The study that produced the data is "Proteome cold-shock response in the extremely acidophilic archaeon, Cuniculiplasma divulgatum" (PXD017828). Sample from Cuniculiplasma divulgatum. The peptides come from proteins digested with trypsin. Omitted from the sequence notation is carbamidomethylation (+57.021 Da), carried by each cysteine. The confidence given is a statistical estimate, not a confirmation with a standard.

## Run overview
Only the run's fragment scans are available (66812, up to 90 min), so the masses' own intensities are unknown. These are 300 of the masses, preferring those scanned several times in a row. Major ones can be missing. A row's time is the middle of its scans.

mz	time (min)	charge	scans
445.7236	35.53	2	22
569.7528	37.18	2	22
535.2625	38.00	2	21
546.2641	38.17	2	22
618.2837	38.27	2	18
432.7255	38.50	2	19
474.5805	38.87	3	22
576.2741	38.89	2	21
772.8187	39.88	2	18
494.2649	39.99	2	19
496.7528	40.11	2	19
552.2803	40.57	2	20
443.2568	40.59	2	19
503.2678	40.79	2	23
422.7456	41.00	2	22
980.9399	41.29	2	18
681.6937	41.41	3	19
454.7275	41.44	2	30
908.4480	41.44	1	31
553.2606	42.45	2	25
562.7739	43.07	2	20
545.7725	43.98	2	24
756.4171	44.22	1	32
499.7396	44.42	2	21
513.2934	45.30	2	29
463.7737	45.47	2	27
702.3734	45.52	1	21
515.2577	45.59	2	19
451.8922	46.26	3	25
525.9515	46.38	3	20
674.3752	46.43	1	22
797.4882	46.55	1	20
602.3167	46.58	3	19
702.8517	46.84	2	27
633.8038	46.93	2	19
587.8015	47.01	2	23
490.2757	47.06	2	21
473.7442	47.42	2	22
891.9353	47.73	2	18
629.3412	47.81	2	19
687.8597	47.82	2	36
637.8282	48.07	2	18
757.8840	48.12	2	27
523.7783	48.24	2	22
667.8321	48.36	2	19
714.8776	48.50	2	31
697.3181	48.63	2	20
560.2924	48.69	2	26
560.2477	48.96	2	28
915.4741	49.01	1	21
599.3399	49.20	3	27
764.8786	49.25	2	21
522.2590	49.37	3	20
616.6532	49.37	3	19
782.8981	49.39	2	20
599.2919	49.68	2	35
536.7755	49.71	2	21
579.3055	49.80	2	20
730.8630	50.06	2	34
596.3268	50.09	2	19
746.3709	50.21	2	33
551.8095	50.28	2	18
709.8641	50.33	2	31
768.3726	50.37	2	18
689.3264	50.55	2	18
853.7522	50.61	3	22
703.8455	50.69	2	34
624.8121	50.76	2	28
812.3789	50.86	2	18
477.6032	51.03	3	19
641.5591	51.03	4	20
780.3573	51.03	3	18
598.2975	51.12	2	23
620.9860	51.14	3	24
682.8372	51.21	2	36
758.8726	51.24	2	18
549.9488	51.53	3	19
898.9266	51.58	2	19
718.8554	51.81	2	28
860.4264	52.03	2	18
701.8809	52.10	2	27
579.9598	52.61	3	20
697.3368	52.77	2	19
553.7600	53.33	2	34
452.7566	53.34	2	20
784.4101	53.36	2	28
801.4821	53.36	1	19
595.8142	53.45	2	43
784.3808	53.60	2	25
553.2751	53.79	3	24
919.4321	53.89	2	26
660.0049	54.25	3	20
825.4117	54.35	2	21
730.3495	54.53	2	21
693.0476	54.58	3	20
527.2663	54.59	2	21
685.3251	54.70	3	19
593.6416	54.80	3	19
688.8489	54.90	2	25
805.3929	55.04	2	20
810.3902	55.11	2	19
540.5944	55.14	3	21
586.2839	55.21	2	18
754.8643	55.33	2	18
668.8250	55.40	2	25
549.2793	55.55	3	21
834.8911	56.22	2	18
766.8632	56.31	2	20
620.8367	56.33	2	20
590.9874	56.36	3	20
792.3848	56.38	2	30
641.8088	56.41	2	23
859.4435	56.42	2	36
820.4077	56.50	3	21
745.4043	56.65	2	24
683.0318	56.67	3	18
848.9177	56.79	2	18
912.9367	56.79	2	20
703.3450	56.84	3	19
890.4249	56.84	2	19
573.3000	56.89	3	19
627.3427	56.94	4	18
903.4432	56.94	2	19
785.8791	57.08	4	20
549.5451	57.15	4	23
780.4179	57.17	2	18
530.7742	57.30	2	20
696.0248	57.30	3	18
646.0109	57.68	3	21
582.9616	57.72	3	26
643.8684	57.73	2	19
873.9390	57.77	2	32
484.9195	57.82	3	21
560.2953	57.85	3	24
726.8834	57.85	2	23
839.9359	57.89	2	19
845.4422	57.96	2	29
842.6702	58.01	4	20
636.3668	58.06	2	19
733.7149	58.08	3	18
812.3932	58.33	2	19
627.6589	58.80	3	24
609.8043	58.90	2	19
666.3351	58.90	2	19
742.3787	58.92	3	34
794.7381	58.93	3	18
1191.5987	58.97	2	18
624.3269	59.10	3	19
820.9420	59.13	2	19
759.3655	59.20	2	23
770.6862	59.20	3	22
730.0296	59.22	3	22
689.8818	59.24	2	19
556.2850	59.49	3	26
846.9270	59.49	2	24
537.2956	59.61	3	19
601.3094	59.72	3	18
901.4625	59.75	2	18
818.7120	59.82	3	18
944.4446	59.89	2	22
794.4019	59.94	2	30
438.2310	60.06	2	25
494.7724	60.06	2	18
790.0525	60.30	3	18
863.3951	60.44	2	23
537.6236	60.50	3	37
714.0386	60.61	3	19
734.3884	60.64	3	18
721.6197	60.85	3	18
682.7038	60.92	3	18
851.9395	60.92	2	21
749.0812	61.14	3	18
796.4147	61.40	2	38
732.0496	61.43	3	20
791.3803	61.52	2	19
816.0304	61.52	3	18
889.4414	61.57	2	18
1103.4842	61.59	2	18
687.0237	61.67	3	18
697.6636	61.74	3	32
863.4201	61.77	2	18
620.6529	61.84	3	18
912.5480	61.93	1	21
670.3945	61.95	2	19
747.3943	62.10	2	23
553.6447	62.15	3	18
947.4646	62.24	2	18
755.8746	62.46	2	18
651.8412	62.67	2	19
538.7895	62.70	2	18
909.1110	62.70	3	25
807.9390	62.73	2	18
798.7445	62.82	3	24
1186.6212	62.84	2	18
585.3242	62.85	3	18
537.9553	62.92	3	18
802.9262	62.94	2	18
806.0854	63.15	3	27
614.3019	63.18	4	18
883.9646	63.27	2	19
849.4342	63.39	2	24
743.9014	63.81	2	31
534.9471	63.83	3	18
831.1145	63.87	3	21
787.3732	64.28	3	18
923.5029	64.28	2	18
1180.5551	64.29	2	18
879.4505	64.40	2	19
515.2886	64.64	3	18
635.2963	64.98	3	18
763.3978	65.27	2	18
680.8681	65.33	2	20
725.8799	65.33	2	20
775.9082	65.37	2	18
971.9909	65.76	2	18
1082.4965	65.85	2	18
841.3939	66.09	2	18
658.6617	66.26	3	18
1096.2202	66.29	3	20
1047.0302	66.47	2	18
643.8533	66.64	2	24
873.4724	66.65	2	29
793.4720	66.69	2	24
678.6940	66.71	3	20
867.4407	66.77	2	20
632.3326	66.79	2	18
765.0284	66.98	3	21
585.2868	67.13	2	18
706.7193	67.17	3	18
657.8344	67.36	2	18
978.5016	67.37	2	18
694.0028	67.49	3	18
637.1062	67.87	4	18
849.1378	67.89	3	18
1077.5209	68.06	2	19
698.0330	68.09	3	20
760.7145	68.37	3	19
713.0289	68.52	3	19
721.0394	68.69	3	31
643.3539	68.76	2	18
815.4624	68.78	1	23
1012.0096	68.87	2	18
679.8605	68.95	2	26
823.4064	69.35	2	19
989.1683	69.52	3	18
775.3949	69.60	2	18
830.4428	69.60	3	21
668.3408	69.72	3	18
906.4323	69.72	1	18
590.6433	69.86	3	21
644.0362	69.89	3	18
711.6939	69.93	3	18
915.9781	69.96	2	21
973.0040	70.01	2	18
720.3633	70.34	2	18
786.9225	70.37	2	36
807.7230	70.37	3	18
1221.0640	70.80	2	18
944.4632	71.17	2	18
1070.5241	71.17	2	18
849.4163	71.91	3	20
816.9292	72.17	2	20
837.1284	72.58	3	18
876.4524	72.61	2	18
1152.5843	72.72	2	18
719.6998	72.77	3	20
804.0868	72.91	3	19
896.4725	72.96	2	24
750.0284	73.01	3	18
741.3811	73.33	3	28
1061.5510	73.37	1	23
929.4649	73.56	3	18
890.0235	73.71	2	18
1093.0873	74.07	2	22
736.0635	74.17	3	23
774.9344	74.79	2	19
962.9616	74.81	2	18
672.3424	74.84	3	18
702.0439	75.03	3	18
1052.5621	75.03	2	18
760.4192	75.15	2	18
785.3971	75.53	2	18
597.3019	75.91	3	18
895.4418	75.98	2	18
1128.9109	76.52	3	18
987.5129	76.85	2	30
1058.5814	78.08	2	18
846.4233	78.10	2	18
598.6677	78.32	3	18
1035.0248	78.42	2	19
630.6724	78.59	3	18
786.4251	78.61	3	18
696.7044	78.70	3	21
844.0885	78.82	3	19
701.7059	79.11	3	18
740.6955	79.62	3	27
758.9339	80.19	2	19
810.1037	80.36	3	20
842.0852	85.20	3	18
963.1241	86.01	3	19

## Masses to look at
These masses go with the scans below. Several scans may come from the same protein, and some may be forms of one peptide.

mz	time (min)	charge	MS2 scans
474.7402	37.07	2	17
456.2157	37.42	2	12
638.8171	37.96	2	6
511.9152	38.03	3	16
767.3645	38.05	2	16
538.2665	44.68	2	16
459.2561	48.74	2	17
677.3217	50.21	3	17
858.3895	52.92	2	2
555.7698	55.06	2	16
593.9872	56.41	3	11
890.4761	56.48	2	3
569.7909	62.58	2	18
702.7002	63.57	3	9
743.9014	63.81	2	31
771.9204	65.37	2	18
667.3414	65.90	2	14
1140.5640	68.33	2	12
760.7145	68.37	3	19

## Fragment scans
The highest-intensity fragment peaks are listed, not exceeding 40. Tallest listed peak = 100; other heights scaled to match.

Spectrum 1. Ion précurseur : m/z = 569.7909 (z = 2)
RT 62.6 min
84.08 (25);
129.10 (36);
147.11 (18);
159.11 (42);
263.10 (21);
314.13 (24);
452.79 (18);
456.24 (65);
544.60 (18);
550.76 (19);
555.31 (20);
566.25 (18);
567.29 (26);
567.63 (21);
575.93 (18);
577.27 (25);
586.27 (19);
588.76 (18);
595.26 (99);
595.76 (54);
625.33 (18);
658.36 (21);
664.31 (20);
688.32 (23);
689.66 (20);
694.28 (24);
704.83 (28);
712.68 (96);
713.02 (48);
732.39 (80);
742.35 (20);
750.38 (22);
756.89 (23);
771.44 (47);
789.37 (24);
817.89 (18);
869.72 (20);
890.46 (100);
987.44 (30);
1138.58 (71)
Proposed peptide: GFKDPLIFDS - about even
From: Rossmann fold nucleotide-binding protein (CSP5_1258, A0A1N5V7K1), if the peptide is right
Matched peaks:
ion	m/z
b6+	658.36
b7+	771.44
parent+	1138.58

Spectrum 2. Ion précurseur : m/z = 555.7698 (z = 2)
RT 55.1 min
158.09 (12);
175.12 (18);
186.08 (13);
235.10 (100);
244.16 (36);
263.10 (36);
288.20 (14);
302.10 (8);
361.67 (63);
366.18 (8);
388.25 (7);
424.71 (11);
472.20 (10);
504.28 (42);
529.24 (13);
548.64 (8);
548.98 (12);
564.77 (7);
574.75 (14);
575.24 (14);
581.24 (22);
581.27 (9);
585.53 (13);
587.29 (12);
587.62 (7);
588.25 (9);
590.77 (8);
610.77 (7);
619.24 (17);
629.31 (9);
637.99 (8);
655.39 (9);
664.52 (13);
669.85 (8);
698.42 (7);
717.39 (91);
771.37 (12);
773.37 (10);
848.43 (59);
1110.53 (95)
Proposed peptide: DFMGGVPYPK - highly likely
From: Large ribosomal subunit protein uL16 (rpl10e, A0A1N5VNM6)
Matched peaks:
ion	m/z
y2+	244.16
y4+	504.28
y7+	717.39
y8+	848.43
y8++	424.71
b2+	263.10
a2+	235.10
parent+	1110.53

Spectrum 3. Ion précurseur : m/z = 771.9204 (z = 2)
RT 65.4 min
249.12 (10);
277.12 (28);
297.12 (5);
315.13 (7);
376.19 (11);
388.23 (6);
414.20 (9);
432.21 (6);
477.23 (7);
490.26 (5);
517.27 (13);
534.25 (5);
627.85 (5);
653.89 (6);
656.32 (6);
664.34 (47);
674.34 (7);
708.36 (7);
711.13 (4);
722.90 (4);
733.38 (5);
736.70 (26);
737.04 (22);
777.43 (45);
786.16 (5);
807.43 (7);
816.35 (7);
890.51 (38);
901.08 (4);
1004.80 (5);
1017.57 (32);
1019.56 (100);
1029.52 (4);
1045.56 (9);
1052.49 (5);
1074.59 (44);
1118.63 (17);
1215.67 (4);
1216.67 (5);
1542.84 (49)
Proposed peptide: DVIGIESLELTPTR - about even
From: Rossmann fold nucleotide-binding protein (CSP5_1258, A0A1N5V7K1), if the peptide is right
Matched peaks:
ion	m/z
y9+	1045.56
y11+	1215.67
parent+	1542.84
y11+ M+1	1216.67

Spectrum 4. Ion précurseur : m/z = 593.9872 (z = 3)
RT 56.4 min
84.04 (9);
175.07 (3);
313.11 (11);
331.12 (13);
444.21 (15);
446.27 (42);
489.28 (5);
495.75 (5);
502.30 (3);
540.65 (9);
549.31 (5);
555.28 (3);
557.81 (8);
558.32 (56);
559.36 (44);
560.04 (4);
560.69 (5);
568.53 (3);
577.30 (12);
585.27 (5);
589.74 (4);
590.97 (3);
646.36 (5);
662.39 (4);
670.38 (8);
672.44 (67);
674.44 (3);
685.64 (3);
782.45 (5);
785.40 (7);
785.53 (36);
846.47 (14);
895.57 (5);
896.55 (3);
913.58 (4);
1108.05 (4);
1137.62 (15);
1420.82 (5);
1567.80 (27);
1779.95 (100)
Proposed peptide: IVDEADELIAHNTIVK - about even
From: Nucleoside-diphosphate-sugar epimerase (CSP5_1125, A0A1N5UW01), if the peptide is right
Matched peaks:
ion	m/z
y7+	782.45
y14+	1567.80
parent+	1779.95

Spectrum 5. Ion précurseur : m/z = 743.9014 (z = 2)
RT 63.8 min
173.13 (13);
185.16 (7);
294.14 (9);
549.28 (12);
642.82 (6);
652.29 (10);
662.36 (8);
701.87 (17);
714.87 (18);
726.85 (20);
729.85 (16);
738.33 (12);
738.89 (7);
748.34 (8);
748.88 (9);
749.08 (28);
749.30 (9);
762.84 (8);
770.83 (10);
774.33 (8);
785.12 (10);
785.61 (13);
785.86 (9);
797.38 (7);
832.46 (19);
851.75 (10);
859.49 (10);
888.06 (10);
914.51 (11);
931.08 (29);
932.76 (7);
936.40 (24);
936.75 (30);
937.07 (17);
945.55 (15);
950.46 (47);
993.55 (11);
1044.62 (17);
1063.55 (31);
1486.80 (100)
Proposed peptide: DNGGVVIGILPGYGR - highly likely
From: Rossmann fold nucleotide-binding protein (CSP5_1258, A0A1N5V7K1)
Matched peaks:
ion	m/z
y5+	549.28
y6+	662.36
y8+	832.46
y9+	945.55
y10+	1044.62
parent+	1486.80

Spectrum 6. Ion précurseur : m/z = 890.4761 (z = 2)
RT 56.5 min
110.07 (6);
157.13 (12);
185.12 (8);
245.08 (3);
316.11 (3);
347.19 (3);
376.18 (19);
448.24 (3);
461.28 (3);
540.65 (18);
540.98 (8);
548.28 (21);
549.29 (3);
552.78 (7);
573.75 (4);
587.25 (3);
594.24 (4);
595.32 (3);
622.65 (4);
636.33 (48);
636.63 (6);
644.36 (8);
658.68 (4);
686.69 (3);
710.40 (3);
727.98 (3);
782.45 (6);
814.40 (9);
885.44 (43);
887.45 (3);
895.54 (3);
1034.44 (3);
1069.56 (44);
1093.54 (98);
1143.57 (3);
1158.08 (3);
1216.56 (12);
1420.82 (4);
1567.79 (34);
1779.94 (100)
Proposed peptide: IVDEADELIAHNTIVK - about even
From: Nucleoside-diphosphate-sugar epimerase (CSP5_1125, A0A1N5UW01), if the peptide is right
Matched peaks:
ion	m/z
y7+	782.45
y8+	895.54
y14+	1567.79
b10+	1069.56
parent+	1779.94

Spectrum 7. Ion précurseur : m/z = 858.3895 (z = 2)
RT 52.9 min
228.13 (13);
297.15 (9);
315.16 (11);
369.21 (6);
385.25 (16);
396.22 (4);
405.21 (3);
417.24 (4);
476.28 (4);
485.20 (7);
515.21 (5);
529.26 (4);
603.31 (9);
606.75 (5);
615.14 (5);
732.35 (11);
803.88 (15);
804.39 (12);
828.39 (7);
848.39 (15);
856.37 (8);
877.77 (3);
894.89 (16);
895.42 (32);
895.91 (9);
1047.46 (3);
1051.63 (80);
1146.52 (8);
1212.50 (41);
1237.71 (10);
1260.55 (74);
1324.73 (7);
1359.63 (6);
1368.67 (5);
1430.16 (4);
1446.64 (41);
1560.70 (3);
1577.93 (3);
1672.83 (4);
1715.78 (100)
Proposed peptide: AGIYVPGSCSASFEDR - about even
From: DUF3834 domain-containing protein (CPM_0028, A0A1N5S0C6), if the peptide is right
Matched peaks:
ion	m/z
y11+	1212.50
y11++	606.75
b4+	405.21
parent+	1715.78

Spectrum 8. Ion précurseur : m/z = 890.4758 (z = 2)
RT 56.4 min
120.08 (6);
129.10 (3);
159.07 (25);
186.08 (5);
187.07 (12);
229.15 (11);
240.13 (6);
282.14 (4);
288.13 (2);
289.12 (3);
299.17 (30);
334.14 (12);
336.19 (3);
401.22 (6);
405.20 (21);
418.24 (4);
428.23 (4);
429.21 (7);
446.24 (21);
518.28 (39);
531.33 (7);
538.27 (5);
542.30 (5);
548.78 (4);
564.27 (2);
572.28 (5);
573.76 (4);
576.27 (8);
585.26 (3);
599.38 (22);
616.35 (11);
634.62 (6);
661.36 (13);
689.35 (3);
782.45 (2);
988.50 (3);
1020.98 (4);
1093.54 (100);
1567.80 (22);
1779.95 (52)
Proposed peptide: IVDEADELIAHNTIVK - about even
From: Nucleoside-diphosphate-sugar epimerase (CSP5_1125, A0A1N5UW01), if the peptide is right
Matched peaks:
ion	m/z
y7+	782.45
y14+	1567.80
y2-NH3+	229.15
parent+	1779.95

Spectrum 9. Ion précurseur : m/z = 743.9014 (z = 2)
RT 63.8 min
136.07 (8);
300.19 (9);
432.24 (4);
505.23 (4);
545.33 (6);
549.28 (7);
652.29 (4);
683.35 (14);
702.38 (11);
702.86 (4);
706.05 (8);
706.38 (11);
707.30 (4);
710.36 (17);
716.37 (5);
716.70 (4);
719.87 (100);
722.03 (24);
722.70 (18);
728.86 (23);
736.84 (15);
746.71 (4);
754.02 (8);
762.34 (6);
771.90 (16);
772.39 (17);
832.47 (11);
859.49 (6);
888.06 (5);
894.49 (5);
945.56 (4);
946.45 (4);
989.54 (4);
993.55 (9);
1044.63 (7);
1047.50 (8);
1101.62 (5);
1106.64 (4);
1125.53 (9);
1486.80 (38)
The same precursor as scan 5 and at about the same time. Recurring here: that scan's y5+, y8+, y9+ and y10+.
Proposed peptide: DNGGVVIGILPGYGR - highly likely
From: Rossmann fold nucleotide-binding protein (CSP5_1258, A0A1N5V7K1)
Matched peaks:
ion	m/z
y5+	549.28
y8+	832.47
y9+	945.56
y10+	1044.63
parent+	1486.80

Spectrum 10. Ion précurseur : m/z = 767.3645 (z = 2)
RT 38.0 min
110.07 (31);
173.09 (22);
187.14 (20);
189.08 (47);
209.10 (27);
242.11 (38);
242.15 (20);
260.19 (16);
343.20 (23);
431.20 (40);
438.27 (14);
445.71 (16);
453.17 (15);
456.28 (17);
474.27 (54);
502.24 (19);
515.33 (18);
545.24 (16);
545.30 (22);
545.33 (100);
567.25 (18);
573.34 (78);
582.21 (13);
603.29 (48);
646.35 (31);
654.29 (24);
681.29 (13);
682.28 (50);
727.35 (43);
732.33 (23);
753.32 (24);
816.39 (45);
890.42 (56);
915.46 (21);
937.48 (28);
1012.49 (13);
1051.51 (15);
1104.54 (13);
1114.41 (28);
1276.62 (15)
Proposed peptide: EQTATIYGDGSHVR - highly likely
From: Nucleoside-diphosphate-sugar epimerase (CSP5_1125, A0A1N5UW01)
Matched peaks:
ion	m/z
y7+	727.35
y8+	890.42
y8++	445.71
y9++	502.24
y10+	1104.54
y12+	1276.62

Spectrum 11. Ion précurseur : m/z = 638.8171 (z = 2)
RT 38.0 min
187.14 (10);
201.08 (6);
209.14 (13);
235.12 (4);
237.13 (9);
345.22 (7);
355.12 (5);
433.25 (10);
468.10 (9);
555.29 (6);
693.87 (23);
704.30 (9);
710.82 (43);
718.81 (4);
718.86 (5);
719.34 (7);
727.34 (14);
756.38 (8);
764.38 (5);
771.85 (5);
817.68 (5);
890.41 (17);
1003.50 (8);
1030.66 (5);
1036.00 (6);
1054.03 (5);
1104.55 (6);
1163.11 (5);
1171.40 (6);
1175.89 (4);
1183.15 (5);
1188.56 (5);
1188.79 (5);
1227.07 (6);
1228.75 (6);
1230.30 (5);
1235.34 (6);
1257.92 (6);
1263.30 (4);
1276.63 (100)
Compared with scan 10, the neutral mass is about 257.09 Da lighter. Recurring here: scan 10's y7+, y8+ and y10+.
Proposed peptide: TATIYGDGSHVR - highly likely
From: Nucleoside-diphosphate-sugar epimerase (CSP5_1125, A0A1N5UW01)
Matched peaks:
ion	m/z
y5+	555.29
y7+	727.34
y8+	890.41
y9+	1003.50
y10+	1104.55
parent+	1276.63

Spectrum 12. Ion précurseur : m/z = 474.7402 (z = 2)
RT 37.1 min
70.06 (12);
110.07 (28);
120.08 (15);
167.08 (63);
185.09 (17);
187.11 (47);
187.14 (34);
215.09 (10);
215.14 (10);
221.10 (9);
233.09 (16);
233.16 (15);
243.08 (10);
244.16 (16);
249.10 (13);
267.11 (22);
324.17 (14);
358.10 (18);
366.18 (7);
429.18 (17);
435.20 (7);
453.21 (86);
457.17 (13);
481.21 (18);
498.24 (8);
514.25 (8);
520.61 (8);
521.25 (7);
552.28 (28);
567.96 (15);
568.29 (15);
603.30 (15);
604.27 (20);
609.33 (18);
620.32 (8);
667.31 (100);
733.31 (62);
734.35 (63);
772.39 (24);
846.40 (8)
Proposed peptide: none found

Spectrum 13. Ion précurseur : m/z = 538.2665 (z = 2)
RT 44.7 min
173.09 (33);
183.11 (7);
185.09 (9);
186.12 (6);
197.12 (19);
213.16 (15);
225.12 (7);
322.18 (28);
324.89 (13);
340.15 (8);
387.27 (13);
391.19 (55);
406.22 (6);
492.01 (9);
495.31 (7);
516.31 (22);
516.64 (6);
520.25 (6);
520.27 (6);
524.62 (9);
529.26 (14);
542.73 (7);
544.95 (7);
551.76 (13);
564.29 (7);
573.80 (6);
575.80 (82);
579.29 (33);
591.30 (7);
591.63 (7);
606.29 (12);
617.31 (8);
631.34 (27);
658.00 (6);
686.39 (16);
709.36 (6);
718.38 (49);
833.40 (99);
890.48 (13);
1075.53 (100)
Proposed peptide: ELDSDEVLR - almost certain
From: DNA repair and recombination protein RadA (radA, A0A1N5SRZ5)
Matched peaks:
ion	m/z
y3+	387.27
y4+	516.31
y5+	631.34
y6+	718.38
y7+	833.40
b2-H2O+	225.12
b3-H2O+	340.15
parent-H2O++	529.26
parent+	1075.53

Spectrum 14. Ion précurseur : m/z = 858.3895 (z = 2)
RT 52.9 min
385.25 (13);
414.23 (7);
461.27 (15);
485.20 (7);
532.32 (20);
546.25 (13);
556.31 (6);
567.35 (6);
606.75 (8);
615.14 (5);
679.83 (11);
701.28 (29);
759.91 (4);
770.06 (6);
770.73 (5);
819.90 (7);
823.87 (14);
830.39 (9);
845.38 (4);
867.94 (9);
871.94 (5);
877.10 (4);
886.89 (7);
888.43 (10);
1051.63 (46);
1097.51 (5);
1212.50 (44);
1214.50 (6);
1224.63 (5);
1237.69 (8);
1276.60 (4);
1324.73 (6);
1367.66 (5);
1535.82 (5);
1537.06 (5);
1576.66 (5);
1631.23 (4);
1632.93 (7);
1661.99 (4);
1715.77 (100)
Proposed peptide: AGIYVPGSCSASFEDR - about even
From: DUF3834 domain-containing protein (CPM_0028, A0A1N5S0C6), if the peptide is right
Matched peaks:
ion	m/z
y11+	1212.50
y11++	606.75
parent+	1715.77

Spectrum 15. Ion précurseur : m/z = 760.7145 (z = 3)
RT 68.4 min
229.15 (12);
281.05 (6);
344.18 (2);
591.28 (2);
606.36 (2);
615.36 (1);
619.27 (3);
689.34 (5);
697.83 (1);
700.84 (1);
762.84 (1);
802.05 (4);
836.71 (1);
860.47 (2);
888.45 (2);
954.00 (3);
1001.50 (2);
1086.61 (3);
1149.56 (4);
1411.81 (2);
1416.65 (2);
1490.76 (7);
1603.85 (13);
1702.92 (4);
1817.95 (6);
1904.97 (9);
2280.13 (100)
Proposed peptide: GGFNSDVLIIDTENTFRPER - highly likely
From: DNA repair and recombination protein RadA (radA, A0A1N5SRZ5)
Matched peaks:
ion	m/z
y9+	1149.56
y11++	689.34
y12+	1490.76
y13+	1603.85
y14+	1702.92
y15+	1817.95
y16+	1904.97
y5-NH3++	344.18
y17-NH3++	1001.50
parent+	2280.13

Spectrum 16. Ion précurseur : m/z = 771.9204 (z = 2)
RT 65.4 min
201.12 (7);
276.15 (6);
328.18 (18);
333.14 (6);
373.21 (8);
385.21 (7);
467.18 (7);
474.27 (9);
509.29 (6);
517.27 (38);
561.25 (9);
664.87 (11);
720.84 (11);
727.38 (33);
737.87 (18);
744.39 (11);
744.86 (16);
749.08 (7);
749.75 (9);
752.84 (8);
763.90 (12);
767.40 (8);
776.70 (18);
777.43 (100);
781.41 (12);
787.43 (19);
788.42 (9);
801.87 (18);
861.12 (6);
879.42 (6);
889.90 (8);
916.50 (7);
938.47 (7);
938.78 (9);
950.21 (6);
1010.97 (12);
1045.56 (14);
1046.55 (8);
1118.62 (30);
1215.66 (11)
Proposed peptide: DVIGIESLELTPTR - almost certain
From: Rossmann fold nucleotide-binding protein (CSP5_1258, A0A1N5V7K1)
Matched peaks:
ion	m/z
y3+	373.21
y4+	474.27
y8+	916.50
y9+	1045.56
y11+	1215.66
y12++	664.87
b3+	328.18
b4+	385.21
b9-H2O+	938.47

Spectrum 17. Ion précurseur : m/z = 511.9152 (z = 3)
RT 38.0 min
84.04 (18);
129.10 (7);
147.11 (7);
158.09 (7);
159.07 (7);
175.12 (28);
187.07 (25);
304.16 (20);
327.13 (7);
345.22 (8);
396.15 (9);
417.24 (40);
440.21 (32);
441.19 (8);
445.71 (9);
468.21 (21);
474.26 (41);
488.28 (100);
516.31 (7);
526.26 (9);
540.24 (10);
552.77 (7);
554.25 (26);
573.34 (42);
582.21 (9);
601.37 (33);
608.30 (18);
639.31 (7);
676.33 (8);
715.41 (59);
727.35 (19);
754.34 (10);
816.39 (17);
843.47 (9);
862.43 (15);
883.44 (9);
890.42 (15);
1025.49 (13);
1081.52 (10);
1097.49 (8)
The same neutral mass as scan 10, at another charge and at about the same time. Recurring here: that scan's y7+, y8+ and y8++.
Proposed peptide: EQTATIYGDGSHVR - highly likely
From: Nucleoside-diphosphate-sugar epimerase (CSP5_1125, A0A1N5UW01)
Matched peaks:
ion	m/z
y1+	175.12
y7+	727.35
y8+	890.42
y8++	445.71
y10++	552.77

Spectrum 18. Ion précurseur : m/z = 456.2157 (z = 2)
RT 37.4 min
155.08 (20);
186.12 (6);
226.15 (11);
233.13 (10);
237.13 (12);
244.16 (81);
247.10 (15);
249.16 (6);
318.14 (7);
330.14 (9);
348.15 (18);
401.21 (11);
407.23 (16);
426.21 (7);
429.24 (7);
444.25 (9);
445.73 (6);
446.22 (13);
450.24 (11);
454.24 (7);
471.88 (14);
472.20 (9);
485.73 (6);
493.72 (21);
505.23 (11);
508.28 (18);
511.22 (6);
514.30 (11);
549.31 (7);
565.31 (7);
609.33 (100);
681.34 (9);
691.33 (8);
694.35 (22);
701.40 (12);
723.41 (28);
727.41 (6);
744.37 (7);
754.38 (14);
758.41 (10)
Proposed peptide: unidentified

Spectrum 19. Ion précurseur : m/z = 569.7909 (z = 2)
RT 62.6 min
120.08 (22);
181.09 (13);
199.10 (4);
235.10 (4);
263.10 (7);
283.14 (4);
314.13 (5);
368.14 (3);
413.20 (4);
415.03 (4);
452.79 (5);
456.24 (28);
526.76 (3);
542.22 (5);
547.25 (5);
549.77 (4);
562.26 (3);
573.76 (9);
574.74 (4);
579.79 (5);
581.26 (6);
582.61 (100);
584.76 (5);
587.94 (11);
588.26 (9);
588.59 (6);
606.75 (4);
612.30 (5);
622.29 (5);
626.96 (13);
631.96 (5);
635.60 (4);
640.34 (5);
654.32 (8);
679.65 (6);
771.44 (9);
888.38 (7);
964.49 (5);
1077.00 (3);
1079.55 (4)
Proposed peptide: GFKDPLIFDS - about even
From: Rossmann fold nucleotide-binding protein (CSP5_1258, A0A1N5V7K1), if the peptide is right
Matched peaks:
ion	m/z
y3+	368.14
b7+	771.44
b6-H2O+	640.34

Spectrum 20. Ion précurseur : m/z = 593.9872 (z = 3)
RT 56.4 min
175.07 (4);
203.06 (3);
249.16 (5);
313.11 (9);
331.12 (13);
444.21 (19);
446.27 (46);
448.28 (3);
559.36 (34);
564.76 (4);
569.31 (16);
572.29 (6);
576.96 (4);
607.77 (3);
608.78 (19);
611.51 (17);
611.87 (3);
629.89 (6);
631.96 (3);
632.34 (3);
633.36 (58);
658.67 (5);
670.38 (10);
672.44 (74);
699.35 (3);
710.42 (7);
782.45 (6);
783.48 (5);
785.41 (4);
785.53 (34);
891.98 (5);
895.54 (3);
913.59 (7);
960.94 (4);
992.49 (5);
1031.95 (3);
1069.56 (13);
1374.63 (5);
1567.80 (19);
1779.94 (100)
Proposed peptide: IVDEADELIAHNTIVK - about even
From: Nucleoside-diphosphate-sugar epimerase (CSP5_1125, A0A1N5UW01), if the peptide is right
Matched peaks:
ion	m/z
y7+	782.45
y8+	895.54
y8++	448.28
y14+	1567.80
b10+	1069.56
parent+	1779.94

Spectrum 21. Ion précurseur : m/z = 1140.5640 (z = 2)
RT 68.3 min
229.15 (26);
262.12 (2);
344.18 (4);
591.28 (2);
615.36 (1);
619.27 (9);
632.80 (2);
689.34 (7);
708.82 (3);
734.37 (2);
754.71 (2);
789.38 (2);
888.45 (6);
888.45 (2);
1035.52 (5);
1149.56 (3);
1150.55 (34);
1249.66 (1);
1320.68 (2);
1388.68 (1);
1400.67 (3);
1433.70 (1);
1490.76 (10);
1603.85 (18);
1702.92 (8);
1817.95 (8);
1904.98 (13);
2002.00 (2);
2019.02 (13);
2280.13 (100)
Same neutral mass as scan 15, in a different charge state and at about the same time. Shared peaks include that scan's y9+, y11++, y12+, y13+, y14+, y15+ and y16+.
Proposed peptide: GGFNSDVLIIDTENTFRPER - highly likely
From: DNA repair and recombination protein RadA (radA, A0A1N5SRZ5)
Matched peaks:
ion	m/z
y9+	1149.56
y10++	632.80
y11++	689.34
y12+	1490.76
y13+	1603.85
y14+	1702.92
y15+	1817.95
y16+	1904.98
y17+	2019.02
y17-NH3+	2002.00
parent+	2280.13

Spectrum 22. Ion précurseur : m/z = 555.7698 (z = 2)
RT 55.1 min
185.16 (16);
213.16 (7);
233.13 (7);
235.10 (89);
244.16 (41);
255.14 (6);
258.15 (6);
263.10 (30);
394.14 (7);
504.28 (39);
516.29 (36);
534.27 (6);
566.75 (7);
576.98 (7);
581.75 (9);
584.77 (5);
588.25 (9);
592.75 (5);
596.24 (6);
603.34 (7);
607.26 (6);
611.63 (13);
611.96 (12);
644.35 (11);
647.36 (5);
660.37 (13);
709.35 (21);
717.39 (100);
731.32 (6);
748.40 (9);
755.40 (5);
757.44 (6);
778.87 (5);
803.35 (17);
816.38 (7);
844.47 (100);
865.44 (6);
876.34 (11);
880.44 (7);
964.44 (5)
Same precursor as scan 2 and at about the same time. Shared peaks include that scan's b2+, y2+, y4+ and y7+.
Proposed peptide: DFMGGVPYPK - almost certain
From: Large ribosomal subunit protein uL16 (rpl10e, A0A1N5VNM6)
Matched peaks:
ion	m/z
y2+	244.16
y4+	504.28
y5+	603.34
y6+	660.37
y7+	717.39
b2+	263.10
b3+	394.14
b6+	607.26
a2+	235.10

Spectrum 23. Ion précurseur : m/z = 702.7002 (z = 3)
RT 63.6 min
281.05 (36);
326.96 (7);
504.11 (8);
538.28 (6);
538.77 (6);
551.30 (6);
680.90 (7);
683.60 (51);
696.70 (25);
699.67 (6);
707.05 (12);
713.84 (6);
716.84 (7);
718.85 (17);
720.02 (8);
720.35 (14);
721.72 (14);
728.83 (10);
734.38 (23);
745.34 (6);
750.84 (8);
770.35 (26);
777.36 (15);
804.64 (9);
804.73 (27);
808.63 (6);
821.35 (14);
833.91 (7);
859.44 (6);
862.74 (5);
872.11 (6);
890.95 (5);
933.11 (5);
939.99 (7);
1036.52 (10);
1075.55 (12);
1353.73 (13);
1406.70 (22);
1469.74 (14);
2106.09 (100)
Proposed peptide: no confident match

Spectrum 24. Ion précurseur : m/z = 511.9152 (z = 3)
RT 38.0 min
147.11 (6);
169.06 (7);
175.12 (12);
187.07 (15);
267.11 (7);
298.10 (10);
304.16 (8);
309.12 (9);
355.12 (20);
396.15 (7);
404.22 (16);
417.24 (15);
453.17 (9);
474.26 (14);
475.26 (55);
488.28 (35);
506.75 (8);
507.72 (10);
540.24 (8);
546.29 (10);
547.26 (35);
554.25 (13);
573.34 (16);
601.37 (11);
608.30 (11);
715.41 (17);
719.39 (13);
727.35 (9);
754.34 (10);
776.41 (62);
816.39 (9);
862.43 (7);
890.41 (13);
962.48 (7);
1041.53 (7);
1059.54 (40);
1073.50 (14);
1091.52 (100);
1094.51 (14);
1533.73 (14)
The same precursor as scan 17 and at about the same time. The peaks in common include that scan's y1+, y7+ and y8+.
Proposed peptide: EQTATIYGDGSHVR - about even
From: Nucleoside-diphosphate-sugar epimerase (CSP5_1125, A0A1N5UW01), if the peptide is right
Matched peaks:
ion	m/z
y1+	175.12
y7+	727.35
y8+	890.41
parent+	1533.73

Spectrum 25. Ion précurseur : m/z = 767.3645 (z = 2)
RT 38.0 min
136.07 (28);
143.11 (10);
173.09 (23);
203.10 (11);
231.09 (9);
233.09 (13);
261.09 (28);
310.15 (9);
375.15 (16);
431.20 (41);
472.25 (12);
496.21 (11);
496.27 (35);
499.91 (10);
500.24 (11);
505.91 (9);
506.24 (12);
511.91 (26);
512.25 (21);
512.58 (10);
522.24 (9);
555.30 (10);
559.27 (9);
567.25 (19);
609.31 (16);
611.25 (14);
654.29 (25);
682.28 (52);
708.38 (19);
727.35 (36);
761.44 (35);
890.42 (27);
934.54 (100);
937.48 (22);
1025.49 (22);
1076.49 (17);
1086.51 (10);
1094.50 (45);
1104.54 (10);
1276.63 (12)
Same precursor as scan 10 and at about the same time. Recurring here: scan 10's y7+, y8+, y10+ and y12+.
Proposed peptide: EQTATIYGDGSHVR - highly likely
From: Nucleoside-diphosphate-sugar epimerase (CSP5_1125, A0A1N5UW01)
Matched peaks:
ion	m/z
y5+	555.30
y7+	727.35
y8+	890.42
y10+	1104.54
y12+	1276.63

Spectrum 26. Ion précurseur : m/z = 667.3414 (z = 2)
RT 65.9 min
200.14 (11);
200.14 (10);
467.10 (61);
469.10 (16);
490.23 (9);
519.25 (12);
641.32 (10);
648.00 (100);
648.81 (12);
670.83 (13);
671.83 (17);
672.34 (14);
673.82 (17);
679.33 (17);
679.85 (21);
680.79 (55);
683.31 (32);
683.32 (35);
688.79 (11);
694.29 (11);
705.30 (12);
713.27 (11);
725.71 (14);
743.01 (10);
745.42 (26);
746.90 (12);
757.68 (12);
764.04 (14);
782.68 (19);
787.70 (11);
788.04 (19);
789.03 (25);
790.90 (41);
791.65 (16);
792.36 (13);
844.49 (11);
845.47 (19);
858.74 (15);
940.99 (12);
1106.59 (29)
Proposed peptide: unidentified

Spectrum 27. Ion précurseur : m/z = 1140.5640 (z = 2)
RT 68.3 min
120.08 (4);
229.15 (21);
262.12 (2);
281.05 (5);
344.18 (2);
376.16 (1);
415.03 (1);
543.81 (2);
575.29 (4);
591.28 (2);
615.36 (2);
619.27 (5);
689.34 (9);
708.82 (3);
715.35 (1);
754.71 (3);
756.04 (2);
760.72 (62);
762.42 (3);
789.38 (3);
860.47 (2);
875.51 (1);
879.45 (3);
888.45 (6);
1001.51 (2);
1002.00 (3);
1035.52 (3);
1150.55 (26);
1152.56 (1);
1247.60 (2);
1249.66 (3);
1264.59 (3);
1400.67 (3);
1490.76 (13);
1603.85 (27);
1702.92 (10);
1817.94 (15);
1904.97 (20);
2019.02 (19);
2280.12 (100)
The same precursor as scan 21 and at about the same time. Recurring here: that scan's y11++, y12+, y13+, y14+, y15+, y16+ and y17+.
Proposed peptide: GGFNSDVLIIDTENTFRPER - highly likely
From: DNA repair and recombination protein RadA (radA, A0A1N5SRZ5)
Matched peaks:
ion	m/z
y10+	1264.59
y11++	689.34
y12+	1490.76
y13+	1603.85
y14+	1702.92
y15+	1817.94
y16+	1904.97
y17+	2019.02
b3+	262.12
b4+	376.16
parent+	2280.12

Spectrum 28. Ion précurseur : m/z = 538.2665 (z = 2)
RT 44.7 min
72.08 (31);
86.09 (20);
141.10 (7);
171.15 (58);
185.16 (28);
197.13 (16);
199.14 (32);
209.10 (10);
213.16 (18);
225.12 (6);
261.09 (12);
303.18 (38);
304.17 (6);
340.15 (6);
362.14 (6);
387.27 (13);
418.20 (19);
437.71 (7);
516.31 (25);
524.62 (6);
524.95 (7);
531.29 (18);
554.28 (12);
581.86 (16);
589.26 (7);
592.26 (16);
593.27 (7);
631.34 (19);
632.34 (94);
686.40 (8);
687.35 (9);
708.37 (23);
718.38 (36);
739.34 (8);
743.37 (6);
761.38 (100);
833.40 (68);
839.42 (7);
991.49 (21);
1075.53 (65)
Same precursor as scan 13 and at about the same time. The peaks in common include that scan's y3+, y4+, y5+, y6+ and y7+.
Proposed peptide: ELDSDEVLR - almost certain
From: DNA repair and recombination protein RadA (radA, A0A1N5SRZ5)
Matched peaks:
ion	m/z
y3+	387.27
y4+	516.31
y5+	631.34
y6+	718.38
y7+	833.40
b2-H2O+	225.12
b3-H2O+	340.15
parent+	1075.53

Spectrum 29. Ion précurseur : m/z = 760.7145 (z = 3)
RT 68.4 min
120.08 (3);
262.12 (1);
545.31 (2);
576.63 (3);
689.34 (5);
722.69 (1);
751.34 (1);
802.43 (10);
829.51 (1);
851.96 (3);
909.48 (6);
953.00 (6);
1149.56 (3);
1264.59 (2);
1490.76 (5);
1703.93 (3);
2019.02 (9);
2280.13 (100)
The same neutral mass as scan 21, in a different charge state and at about the same time. Shared peaks include scan 21's y11++, y12+ and y17+.
Proposed peptide: GGFNSDVLIIDTENTFRPER - highly likely
From: DNA repair and recombination protein RadA (radA, A0A1N5SRZ5)
Matched peaks:
ion	m/z
y10+	1264.59
y11++	689.34
y12+	1490.76
y13++	802.43
y14++	851.96
y15++	909.48
y16++	953.00
y17+	2019.02
y18+++	722.69
b3+	262.12
parent+	2280.13

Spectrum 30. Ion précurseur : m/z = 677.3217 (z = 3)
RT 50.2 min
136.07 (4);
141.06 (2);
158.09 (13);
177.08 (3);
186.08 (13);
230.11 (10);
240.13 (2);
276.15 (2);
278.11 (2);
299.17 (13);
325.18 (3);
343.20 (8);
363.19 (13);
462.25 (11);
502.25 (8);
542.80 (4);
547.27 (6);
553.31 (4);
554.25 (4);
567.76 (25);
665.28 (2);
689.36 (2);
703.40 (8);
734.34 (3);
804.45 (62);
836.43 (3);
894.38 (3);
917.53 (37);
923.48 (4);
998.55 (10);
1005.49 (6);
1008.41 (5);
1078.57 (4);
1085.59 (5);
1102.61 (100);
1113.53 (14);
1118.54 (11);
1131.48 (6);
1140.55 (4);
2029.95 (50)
Proposed peptide: TQIMHQLAVNCTMPEEK - highly likely
From: DNA repair and recombination protein RadA (radA, A0A1N5SRZ5)
Matched peaks:
ion	m/z
y2+	276.15
y4+	502.25
y6+	734.34
y7+	894.38
y8+	1008.41
y9++	554.25
b2+	230.11
b3+	343.20
b8+	923.48
b3-H2O+	325.18
parent+	2029.95

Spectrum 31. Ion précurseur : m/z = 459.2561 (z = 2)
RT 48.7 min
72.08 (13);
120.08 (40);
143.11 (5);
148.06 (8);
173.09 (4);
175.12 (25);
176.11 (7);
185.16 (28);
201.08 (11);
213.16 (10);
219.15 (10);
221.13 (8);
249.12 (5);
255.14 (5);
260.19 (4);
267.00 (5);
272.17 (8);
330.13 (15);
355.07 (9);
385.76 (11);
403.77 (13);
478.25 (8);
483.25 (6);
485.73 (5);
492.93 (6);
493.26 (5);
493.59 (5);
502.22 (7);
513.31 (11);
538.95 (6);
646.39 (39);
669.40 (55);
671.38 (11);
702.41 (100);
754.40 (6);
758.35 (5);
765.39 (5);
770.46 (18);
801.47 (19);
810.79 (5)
Proposed peptide: no reliable match

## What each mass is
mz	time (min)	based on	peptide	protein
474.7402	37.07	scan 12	unassigned	-
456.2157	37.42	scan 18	unassigned	-
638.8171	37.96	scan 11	TATIYGDGSHVR	Nucleoside-diphosphate-sugar epimerase (A0A1N5UW01)
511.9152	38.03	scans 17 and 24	EQTATIYGDGSHVR	Nucleoside-diphosphate-sugar epimerase (A0A1N5UW01)
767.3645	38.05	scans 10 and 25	EQTATIYGDGSHVR	Nucleoside-diphosphate-sugar epimerase (A0A1N5UW01)
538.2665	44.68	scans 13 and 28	ELDSDEVLR	radA
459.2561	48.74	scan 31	unassigned	-
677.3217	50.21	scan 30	TQIMHQLAVNCTMPEEK	radA
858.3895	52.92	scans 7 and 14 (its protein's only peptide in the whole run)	AGIYVPGSCSASFEDR (uncertain)	DUF3834 domain-containing protein (A0A1N5S0C6), if the peptide is right (rests on one peptide)
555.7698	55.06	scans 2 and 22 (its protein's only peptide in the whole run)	DFMGGVPYPK	rpl10e (rests on one peptide)
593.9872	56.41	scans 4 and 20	IVDEADELIAHNTIVK (uncertain)	Nucleoside-diphosphate-sugar epimerase (A0A1N5UW01), if the peptide is right
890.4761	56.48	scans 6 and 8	IVDEADELIAHNTIVK (uncertain)	Nucleoside-diphosphate-sugar epimerase (A0A1N5UW01), if the peptide is right
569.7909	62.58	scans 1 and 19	GFKDPLIFDS (uncertain)	Rossmann fold nucleotide-binding protein (A0A1N5V7K1), if the peptide is right
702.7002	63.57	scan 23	unassigned	-
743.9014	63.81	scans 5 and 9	DNGGVVIGILPGYGR	Rossmann fold nucleotide-binding protein (A0A1N5V7K1)
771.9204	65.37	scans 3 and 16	DVIGIESLELTPTR	Rossmann fold nucleotide-binding protein (A0A1N5V7K1)
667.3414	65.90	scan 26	unassigned	-
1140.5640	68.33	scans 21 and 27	GGFNSDVLIIDTENTFRPER	radA
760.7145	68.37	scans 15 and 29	GGFNSDVLIIDTENTFRPER	radA

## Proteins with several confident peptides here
- Scans 5, 9 and 16: 2 peptides of Rossmann fold nucleotide-binding protein (CSP5_1258, A0A1N5V7K1). These scans cover residues 55-69 and 121-134 of its 173 residues. Scans 1, 3 and 19 may belong here too.
- Scans 10, 11, 17 and 25: 2 peptides of Nucleoside-diphosphate-sugar epimerase (CSP5_1125, A0A1N5UW01). These scans cover residues 172-185 of its 279 residues. Scans 4, 6, 8, 20 and 24 may belong here too.
- Scans 13, 15, 21, 27, 28, 29 and 30: 3 peptides of DNA repair and recombination protein RadA (radA, A0A1N5SRZ5). These scans cover residues 130-166 and 175-183 of its 331 residues.